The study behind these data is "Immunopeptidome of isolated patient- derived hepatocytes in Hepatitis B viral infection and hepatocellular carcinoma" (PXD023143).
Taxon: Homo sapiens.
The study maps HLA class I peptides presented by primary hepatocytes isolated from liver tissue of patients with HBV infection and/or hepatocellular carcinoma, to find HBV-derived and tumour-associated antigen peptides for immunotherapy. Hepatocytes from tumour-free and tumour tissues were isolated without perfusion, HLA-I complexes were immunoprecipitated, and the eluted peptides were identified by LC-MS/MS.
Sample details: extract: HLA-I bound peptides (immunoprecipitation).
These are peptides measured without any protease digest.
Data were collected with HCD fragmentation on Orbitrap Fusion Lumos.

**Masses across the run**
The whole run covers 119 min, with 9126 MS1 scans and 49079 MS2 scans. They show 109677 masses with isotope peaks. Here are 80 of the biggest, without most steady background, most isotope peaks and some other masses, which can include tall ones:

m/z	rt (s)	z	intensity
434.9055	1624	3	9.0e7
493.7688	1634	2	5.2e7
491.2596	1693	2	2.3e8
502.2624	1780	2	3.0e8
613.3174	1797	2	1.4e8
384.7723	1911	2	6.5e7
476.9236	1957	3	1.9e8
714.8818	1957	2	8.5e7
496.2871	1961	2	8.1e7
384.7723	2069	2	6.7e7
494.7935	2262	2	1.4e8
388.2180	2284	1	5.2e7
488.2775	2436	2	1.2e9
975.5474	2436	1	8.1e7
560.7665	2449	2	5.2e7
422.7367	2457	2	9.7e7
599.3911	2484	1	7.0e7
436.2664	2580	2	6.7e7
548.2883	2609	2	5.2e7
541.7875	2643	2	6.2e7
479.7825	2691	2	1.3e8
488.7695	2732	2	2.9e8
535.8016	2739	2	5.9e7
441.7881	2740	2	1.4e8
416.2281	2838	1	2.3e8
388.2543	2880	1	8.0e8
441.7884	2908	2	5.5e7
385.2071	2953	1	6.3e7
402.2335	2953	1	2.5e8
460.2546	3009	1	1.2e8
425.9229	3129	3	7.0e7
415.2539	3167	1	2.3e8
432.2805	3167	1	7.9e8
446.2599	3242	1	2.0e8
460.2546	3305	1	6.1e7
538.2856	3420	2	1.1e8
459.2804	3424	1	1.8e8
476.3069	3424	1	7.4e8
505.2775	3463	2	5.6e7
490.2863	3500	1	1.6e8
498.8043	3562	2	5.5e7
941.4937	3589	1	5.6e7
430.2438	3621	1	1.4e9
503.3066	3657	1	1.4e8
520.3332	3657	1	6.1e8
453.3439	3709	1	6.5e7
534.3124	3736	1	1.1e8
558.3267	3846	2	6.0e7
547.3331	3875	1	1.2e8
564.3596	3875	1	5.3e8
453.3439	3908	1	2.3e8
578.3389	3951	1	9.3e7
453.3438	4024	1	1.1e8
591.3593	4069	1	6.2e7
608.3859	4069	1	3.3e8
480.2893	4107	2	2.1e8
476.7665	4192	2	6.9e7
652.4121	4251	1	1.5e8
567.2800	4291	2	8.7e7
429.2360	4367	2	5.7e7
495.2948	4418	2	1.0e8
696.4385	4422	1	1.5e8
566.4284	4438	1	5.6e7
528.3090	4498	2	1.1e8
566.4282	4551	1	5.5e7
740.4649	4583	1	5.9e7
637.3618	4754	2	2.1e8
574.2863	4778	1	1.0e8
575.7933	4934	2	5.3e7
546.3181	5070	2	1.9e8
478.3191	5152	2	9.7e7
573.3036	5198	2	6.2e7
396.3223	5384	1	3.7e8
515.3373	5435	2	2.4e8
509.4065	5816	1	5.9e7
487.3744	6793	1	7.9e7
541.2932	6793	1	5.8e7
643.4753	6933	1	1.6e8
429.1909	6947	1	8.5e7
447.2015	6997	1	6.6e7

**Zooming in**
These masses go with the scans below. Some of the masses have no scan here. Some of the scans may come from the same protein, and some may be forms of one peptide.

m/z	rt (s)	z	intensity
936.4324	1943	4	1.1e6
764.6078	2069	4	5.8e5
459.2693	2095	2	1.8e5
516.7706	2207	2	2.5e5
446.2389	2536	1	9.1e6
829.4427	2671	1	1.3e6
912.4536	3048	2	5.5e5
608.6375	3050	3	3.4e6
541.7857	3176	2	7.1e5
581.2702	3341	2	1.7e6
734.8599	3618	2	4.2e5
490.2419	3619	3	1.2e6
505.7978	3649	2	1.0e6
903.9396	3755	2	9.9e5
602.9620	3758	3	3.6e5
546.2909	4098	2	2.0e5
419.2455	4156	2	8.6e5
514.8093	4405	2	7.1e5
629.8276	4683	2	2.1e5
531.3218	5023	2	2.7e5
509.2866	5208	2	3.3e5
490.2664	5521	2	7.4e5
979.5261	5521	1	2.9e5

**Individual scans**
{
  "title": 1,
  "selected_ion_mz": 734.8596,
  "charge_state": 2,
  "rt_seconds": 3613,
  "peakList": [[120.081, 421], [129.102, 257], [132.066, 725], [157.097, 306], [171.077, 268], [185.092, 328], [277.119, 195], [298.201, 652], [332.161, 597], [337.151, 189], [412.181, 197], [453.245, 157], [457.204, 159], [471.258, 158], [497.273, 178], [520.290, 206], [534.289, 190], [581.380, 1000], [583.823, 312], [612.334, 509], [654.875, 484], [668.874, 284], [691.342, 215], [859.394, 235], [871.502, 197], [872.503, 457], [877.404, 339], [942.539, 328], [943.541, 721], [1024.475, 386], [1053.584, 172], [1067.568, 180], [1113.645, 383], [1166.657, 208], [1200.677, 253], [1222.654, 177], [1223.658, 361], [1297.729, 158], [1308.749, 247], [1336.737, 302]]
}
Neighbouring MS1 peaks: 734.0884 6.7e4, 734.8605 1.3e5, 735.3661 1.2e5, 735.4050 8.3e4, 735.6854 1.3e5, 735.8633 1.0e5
ID: SPFIFHEKTSEF
Probability: 0.90
Also possible: -
From: Cationic amino acid transporter 2 (SLC7A2, P52569)
Identified fragments:
332.161	b3
120.081	imm. F
1024.475	y8
877.404	y7
185.092	b2
157.097	a2
859.394	y7-H2O
691.342	y11(2+)
277.119	y2-H2O

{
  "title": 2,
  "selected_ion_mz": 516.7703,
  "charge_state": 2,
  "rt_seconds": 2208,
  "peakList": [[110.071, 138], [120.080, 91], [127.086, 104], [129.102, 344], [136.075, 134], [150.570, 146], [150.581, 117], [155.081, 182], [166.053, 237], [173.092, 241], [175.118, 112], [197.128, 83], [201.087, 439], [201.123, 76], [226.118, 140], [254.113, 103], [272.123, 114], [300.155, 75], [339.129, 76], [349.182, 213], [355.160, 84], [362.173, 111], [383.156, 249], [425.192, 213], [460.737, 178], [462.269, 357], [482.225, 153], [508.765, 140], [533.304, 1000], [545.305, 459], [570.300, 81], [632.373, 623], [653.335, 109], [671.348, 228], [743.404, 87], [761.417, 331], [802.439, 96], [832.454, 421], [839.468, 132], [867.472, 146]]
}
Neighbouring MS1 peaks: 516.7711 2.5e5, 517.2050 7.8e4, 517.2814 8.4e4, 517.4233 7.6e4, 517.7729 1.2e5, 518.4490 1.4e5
ID: EAAEVALSSR
Probability: 0.99
Also possible: -
From: Rho-related GTP-binding protein RhoD (RHOD, O00212)
Identified fragments:
533.304	y5
632.373	y6
201.087	b2
832.454	y8
462.269	y4
761.417	y7
383.156	b4-H2O
173.092	a2
349.182	y3
482.225	b5-H2O
272.123	b3
175.118	y1
254.113	b3-H2O
743.404	y7-H2O
201.123	internal LS
300.155	internal AEV
Probably mixed in: NRDLATPVM(ox), 2+, precursor 516.76. Ions: y1 166.053, y3 362.173, b5 570.300, b6 671.348, b8 867.472

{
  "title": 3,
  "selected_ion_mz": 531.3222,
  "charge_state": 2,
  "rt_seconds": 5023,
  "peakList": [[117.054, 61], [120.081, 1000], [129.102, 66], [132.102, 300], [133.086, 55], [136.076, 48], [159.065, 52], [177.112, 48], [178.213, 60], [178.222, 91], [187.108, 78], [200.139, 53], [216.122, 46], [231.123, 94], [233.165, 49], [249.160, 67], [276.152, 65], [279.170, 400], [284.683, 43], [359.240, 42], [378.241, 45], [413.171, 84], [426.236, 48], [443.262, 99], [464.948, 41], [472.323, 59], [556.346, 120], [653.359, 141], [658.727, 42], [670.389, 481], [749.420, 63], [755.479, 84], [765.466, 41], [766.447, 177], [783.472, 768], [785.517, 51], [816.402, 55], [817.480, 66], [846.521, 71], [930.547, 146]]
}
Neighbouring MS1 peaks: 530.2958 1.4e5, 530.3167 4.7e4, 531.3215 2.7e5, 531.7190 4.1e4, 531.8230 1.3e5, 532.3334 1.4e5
ID: KSLNLNIFL
Probability: 0.99
Also possible: -
From: Inverted formin-2 (INF2, Q27J81)
Identified fragments:
120.081	imm. F
783.472	b7
670.389	b6
279.170	y2
132.102	y1
766.447	b7-NH3
930.547	b8
653.359	b6-NH3
556.346	b5
443.262	b4
755.479	a7
426.236	b4-NH3
765.466	b7-H2O

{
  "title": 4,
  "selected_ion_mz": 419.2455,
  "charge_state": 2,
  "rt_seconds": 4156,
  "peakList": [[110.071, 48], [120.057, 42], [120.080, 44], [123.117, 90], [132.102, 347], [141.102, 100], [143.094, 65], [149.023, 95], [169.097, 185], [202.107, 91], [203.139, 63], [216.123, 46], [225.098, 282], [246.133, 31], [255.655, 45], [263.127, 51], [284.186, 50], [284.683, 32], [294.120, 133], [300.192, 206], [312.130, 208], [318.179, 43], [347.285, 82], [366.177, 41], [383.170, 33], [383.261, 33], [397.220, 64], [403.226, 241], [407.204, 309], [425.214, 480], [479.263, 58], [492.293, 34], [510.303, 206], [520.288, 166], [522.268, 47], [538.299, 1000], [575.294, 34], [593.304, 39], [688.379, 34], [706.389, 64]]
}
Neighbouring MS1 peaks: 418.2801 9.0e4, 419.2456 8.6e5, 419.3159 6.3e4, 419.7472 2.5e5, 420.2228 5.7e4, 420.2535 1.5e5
ID: SHSLLPAL
Probability: 0.98
Also possible: -
From: DNA repair nuclease/redox regulator APEX1 (APEX1, P27695)
Identified fragments:
538.299	b5
425.214	b4
132.102	y1
407.204	b4-H2O
225.098	b2
312.130	b3
510.303	a5
300.192	y3
169.097	internal PA
520.288	b5-H2O
294.120	b3-H2O
141.102	internal PA-CO
397.220	a4
706.389	b7
203.139	y2
110.071	imm. H
318.179	b6(2+)
688.379	b7-H2O

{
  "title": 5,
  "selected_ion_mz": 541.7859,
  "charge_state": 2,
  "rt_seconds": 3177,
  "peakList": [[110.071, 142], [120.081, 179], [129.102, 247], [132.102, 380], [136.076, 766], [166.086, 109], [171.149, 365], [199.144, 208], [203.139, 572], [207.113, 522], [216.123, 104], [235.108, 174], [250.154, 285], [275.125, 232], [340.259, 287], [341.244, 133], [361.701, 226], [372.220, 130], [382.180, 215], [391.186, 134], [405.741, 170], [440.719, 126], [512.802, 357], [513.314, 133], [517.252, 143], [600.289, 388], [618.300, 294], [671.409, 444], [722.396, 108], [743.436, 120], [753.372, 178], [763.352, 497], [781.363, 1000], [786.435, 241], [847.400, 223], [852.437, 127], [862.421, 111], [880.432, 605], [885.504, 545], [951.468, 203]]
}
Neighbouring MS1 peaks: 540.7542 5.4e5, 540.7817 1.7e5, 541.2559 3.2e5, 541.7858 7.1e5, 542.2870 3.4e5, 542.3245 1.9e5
ID: HHEITYVAL
Probability: 0.99
Also possible: -
From: eIF-2-alpha kinase GCN2 (EIF2AK4, Q9P2K8)
Identified fragments:
781.363	b6
136.076	imm. Y
880.432	b7
203.139	y2
763.352	b6-H2O
600.289	b5-H2O
132.102	y1
618.300	b5
275.125	b2
382.180	b6-H2O(2+)
951.468	b8
753.372	a6
517.252	b4
110.071	imm. H
391.186	b6(2+)
852.437	a7
440.719	b7(2+)
862.421	b7-H2O

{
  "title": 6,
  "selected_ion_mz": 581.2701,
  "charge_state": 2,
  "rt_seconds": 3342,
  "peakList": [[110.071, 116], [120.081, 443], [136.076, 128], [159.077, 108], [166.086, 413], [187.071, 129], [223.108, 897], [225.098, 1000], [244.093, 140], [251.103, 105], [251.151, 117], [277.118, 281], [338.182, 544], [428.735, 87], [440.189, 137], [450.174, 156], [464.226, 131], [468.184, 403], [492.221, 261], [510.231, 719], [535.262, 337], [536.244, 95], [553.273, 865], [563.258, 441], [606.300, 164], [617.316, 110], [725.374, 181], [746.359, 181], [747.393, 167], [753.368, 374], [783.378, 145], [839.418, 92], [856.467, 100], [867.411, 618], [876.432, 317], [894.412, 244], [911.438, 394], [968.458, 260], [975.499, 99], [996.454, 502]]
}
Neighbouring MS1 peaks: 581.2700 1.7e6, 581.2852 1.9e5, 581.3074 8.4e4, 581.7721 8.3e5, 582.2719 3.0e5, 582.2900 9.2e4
ID: SYQRAFNEF
Probability: 0.99
Also possible: -
From: Tumor necrosis factor alpha-induced protein 2 (TNFAIP2, Q03169)
Identified fragments:
223.108	a2
867.411	b7
996.454	b8
120.081	imm. F
166.086	y1
911.438	y7
753.368	b6
535.262	b4
277.118	y2-H2O
968.458	a8
894.412	y7-NH3
725.374	a6
606.300	b5
783.378	y6
244.093	internal NE
136.076	imm. Y
251.103	b2
839.418	a7

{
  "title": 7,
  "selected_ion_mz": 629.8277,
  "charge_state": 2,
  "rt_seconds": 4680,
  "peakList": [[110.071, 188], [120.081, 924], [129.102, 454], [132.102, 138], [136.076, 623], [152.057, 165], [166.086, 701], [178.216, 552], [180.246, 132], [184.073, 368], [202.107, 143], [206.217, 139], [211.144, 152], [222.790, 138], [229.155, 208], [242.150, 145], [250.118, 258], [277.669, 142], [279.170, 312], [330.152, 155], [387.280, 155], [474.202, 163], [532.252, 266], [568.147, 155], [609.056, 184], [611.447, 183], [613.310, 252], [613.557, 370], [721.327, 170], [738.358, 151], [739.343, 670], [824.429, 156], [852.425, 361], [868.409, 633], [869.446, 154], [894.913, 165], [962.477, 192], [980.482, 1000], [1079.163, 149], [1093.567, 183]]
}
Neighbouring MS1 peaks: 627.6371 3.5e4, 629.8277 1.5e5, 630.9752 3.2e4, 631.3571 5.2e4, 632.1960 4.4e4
ID: KYFQGDLQLF
Probability: 0.90
Also possible: -
From: [Pyruvate dehydrogenase (acetyl-transferring)] kinase isozyme 2, mitochondrial (PDK2, Q15119)
Identified fragments:
980.482	b8
120.081	imm. F
166.086	y1
739.343	b6
136.076	imm. Y
852.425	b7
279.170	y2
962.477	b8-H2O
1093.567	b9
721.327	b6-H2O
824.429	a7
242.150	internal LQ

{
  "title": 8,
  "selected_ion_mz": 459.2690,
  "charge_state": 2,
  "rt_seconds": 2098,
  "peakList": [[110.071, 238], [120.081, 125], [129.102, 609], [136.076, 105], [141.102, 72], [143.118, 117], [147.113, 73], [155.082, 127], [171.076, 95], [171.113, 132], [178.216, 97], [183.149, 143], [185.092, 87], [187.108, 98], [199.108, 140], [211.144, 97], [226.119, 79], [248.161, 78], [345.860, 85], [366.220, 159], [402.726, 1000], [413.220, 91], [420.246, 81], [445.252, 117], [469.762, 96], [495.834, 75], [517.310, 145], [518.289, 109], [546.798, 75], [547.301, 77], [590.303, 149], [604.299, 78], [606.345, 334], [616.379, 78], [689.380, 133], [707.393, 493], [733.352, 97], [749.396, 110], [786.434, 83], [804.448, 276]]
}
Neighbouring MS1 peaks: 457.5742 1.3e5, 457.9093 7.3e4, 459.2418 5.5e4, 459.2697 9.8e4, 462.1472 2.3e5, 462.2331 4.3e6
ID: LPTSVTATK
Probability: 0.98
Also possible: -
From: Serine/threonine-protein phosphatase 4 regulatory subunit 3B (PPP4R3B, Q5MIZ7)
Identified fragments:
402.726	y8(2+)
129.102	y1-H2O
707.393	y7
606.345	y6
804.448	y8
183.149	a2
199.108	internal PT
689.380	y7-H2O
171.113	internal PT-CO
187.108	internal SV
211.144	b2
786.434	y8-H2O
420.246	y4
248.161	y2
147.113	y1

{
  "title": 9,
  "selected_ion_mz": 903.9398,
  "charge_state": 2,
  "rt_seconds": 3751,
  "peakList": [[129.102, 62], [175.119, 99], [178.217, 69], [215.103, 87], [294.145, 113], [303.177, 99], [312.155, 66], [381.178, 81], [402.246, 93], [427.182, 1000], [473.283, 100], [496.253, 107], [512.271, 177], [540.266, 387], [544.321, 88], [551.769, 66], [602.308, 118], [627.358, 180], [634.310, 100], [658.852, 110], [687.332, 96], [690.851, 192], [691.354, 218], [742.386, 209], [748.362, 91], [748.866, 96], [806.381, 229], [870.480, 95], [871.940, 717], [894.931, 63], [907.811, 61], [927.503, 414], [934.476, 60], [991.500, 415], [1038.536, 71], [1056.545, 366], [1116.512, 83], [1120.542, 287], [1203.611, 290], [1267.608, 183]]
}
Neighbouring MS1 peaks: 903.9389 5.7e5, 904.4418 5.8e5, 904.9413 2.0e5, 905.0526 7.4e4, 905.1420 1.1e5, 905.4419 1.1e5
ID: (pyro)-QTVDLFEGKDM(ox)AAVQR
Probability: 0.99
Also possible: -
From: Transgelin (TAGLN, Q01995)
Identified fragments:
427.182	b4
871.940	precursor-CH4SO(2+)
991.500	y9
927.503	y9-CH4SO
540.266	b5
1056.545	y10-CH4SO
1203.611	y11-CH4SO
1120.542	y10
806.381	y7
691.354	y6
742.386	y7-CH4SO
690.851	y12(2+)
1267.608	y11
627.358	y6-CH4SO
512.271	a5
602.308	y11-CH4SO(2+)
294.145	b3-H2O
658.852	y12-CH4SO(2+)
496.253	y9(2+)
473.283	y4
634.310	y11(2+)
175.119	y1
303.177	y2
748.866	y13(2+) iso1
687.332	b6
870.480	y8-CH4SO
402.246	y3
748.362	y13(2+)
544.321	y5
215.103	internal VD
1116.512	b10
312.155	b3
551.769	y10-H2O(2+)
894.931	precursor-H2O(2+)
934.476	y8

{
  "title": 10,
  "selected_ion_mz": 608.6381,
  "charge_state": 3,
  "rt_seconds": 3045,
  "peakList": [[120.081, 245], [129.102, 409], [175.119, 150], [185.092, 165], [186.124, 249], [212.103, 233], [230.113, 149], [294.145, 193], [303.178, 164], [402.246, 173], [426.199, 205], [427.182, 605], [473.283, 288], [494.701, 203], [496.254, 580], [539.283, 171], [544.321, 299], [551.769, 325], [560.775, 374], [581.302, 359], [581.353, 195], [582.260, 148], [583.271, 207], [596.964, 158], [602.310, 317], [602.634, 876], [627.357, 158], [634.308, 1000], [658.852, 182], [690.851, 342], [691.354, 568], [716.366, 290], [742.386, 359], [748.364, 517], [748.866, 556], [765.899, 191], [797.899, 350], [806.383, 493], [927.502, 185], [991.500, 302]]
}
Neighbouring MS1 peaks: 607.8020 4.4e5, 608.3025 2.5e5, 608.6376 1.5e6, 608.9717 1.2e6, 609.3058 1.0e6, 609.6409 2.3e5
Against scan 9, this peptide measures about 17.03 Da heavier. Recurring here: that scan's y5, y6, y7, y9, y9(2+), y11(2+), y12(2+) and y13(2+).
ID: QTVDLFEGKDM(ox)AAVQR
Probability: 0.99
Also possible: -
From: Transgelin (TAGLN, Q01995)
Identified fragments:
634.308	y11(2+)
602.634	precursor-H2O(3+)
427.182	b4-NH3
496.254	y9(2+)
691.354	y6
748.866	y13(2+) iso1
748.364	y13(2+)
806.383	y7
560.775	y10(2+)
742.386	y7-CH4SO
797.899	y14(2+)
690.851	y12(2+)
551.769	y10-H2O(2+)
602.310	y11-CH4SO(2+)
991.500	y9
544.321	y5
716.366	y13-CH4SO(2+)
473.283	y4
186.124	internal GK
120.081	imm. F
212.103	b2-H2O
426.199	b4-H2O
765.899	y14-CH4SO(2+)
927.502	y9-CH4SO
658.852	y12-CH4SO(2+)
402.246	y3
539.283	b5-H2O
303.178	y2
627.357	y6-CH4SO
175.119	y1
230.113	b2

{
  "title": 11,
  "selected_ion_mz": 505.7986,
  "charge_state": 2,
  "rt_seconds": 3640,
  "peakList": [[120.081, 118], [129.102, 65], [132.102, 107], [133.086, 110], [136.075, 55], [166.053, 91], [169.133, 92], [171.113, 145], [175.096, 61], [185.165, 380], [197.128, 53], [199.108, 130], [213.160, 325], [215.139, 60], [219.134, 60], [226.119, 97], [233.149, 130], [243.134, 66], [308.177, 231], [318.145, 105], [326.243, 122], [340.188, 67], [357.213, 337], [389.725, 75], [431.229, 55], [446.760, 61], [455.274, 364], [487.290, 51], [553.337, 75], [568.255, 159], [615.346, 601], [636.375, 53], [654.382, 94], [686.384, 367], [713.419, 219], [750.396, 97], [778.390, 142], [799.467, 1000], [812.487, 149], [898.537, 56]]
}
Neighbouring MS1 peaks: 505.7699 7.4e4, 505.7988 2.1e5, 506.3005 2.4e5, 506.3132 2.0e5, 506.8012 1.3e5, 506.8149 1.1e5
ID: TPVDKLPQL
Probability: 0.99
Also possible: -
From: Transcription initiation factor IIB (GTF2B, Q00403)
Identified fragments:
455.274	y8(2+)
357.213	y3
713.419	y6
812.487	y7
171.113	a2
199.108	b2
132.102	y1
654.382	b6
553.337	internal PVDKL
340.188	y3-NH3
243.134	y2-NH3
446.760	y8-NH3(2+)
636.375	b6-H2O

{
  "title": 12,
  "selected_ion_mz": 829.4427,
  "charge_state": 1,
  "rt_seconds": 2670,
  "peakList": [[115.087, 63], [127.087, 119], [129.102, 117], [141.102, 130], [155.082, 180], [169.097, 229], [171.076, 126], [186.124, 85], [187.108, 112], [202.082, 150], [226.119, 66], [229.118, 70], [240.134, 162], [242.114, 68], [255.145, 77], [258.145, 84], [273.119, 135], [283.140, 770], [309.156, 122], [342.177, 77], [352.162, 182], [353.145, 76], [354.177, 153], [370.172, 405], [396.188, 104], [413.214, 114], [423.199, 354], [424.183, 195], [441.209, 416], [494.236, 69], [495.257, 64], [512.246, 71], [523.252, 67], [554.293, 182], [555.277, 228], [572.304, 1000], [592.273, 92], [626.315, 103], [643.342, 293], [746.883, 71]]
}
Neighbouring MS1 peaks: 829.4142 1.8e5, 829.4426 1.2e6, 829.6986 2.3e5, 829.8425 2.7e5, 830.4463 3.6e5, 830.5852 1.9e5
ID: VSAPALQGS
Probability: 0.75
Also possible: SVAPANSAL, probability 0.05
Identified fragments (top candidate):
572.304	y6
643.342	y7
555.277	y6-NH3
554.293	y6-H2O
240.134	internal APA
273.119	y3-H2O
187.108	b2
626.315	y7-NH3
258.145	b3

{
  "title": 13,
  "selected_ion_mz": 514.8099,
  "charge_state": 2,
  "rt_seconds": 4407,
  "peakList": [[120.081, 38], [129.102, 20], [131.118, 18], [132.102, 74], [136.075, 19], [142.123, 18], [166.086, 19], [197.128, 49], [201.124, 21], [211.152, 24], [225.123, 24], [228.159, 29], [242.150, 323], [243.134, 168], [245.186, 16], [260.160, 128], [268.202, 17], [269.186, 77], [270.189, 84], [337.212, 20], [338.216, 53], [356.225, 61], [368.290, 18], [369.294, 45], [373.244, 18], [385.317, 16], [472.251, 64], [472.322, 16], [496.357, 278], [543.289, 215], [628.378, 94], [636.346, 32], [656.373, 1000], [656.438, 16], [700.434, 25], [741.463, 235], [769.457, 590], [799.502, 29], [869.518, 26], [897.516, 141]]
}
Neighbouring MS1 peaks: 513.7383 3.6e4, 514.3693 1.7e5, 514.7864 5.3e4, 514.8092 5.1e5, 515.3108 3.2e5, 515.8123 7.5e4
ID: RISDALLQL
Probability: 0.99
Also possible: -
From: Inverted formin-2 (INF2, Q27J81)
Identified fragments:
656.373	b6
769.457	b7
242.150	y2-H2O
741.463	a7
543.289	b5
243.134	y2-NH3
897.516	b8
260.160	y2
628.378	a6
270.189	b2
132.102	y1
472.251	b4
869.518	a8
201.124	internal IS
373.244	y3

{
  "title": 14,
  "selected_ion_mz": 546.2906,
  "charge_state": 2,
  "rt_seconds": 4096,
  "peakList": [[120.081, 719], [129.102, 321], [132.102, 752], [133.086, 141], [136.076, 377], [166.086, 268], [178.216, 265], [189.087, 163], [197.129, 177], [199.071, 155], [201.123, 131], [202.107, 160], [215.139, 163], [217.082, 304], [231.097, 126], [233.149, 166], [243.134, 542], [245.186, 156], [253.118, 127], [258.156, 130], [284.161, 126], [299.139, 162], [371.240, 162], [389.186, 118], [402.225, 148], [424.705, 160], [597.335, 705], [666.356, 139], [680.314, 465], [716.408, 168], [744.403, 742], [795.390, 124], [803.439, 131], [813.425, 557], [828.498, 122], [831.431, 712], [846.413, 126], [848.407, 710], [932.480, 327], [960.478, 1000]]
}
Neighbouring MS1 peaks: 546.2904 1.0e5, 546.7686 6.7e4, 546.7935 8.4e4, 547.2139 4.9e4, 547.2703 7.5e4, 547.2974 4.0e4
ID: TRLPEFSEL
Probability: 0.99
Also possible: -
From: Tumor necrosis factor alpha-induced protein 2 (TNFAIP2, Q03169)
Identified fragments:
960.478	b8
132.102	y1
744.403	b6
120.081	imm. F
831.431	b7
597.335	b5
813.425	b7-H2O
243.134	y2-H2O
932.480	a8
217.082	internal SE
716.408	a6
189.087	internal SE-CO
371.240	b3
199.071	internal SE-H2O
803.439	a7
258.156	b2

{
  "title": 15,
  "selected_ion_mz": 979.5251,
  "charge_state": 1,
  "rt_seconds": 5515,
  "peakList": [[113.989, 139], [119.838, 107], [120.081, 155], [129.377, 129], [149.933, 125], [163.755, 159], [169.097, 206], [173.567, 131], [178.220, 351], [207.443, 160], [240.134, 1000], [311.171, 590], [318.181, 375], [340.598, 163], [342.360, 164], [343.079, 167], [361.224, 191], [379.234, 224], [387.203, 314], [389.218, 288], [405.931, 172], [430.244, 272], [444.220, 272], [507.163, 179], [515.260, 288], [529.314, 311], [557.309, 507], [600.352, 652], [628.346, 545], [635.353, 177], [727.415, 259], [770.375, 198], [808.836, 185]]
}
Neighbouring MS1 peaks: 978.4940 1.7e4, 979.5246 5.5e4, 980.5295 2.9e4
ID: APAAFGLVSF
Probability: 0.99
Also possible: -
From: Zinc transporter ZIP9 (SLC39A9, Q9NUM3)
Identified fragments:
240.134	b3
600.352	a7
311.171	b4
628.346	b7
557.309	internal PAAFGL
318.181	internal FGL
387.203	internal PAAF
389.218	internal AFGL
515.260	b6
727.415	b8
169.097	b2
120.081	imm. F

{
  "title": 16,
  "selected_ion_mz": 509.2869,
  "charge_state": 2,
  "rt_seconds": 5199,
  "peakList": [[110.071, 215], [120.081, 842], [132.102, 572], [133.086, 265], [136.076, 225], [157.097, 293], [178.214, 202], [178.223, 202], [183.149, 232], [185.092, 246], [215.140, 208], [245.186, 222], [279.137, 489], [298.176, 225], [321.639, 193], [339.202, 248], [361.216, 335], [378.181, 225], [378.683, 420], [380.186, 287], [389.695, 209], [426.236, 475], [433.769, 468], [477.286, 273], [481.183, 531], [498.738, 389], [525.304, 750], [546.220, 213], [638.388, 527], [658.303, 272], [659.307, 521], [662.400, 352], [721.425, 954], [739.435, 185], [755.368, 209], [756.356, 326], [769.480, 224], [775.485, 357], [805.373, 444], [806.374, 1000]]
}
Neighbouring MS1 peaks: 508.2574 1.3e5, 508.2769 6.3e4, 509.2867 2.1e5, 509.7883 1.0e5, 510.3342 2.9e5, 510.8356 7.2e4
ID: SPLQVITM(ox)L
Probability: 0.99
Also possible: -
From: Guanylate cyclase soluble subunit alpha-1 (GUCY1A1, Q02108)
Identified fragments:
721.425	b7-H2O
525.304	b5
132.102	y1
638.388	b6
279.137	y2
426.236	b4
157.097	a2
380.186	y3
477.286	precursor-CH4SO(2+)
339.202	internal PLQ
185.092	b2
298.176	b3
769.480	y7-CH4SO
215.140	y2-CH4SO
739.435	b7

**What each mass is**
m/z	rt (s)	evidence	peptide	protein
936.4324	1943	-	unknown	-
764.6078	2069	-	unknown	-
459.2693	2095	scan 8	LPTSVTATK	PPP4R3B
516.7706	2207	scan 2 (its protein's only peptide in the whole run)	EAAEVALSSR	RHOD (rests on one peptide)
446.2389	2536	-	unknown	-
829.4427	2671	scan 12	VSAPALQGS (uncertain)	-
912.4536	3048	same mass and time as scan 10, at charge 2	QTVDLFEGKDM(ox)AAVQR	TAGLN
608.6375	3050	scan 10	QTVDLFEGKDM(ox)AAVQR	TAGLN
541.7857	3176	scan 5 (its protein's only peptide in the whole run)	HHEITYVAL	EIF2AK4 (rests on one peptide)
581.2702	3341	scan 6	SYQRAFNEF	TNFAIP2
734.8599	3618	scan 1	SPFIFHEKTSEF	SLC7A2
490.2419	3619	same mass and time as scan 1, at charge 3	SPFIFHEKTSEF	SLC7A2
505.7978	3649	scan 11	TPVDKLPQL	GTF2B
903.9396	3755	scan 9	(pyro)-QTVDLFEGKDM(ox)AAVQR	TAGLN
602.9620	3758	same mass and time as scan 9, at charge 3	(pyro)-QTVDLFEGKDM(ox)AAVQR	TAGLN
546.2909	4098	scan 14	TRLPEFSEL	TNFAIP2
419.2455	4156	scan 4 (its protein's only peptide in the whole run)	SHSLLPAL	APEX1 (rests on one peptide)
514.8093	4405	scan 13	RISDALLQL	INF2
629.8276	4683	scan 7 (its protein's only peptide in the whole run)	KYFQGDLQLF	PDK2 (rests on one peptide)
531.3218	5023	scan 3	KSLNLNIFL	INF2
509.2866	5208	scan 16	SPLQVITM(ox)L	GUCY1A1
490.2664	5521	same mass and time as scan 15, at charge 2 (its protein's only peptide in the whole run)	APAAFGLVSF	SLC39A9 (rests on one peptide)
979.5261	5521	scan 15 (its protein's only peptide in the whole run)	APAAFGLVSF	SLC39A9 (rests on one peptide)

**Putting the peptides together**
- Scans 3 and 13: 2 peptides of Inverted formin-2 (INF2, Q27J81). These scans cover residues 91-99 and 637-645 of its 1249 residues.
- Scans 6 and 14: 2 peptides of Tumor necrosis factor alpha-induced protein 2 (TNFAIP2, Q03169). These scans cover residues 400-408 and 501-509 of its 654 residues.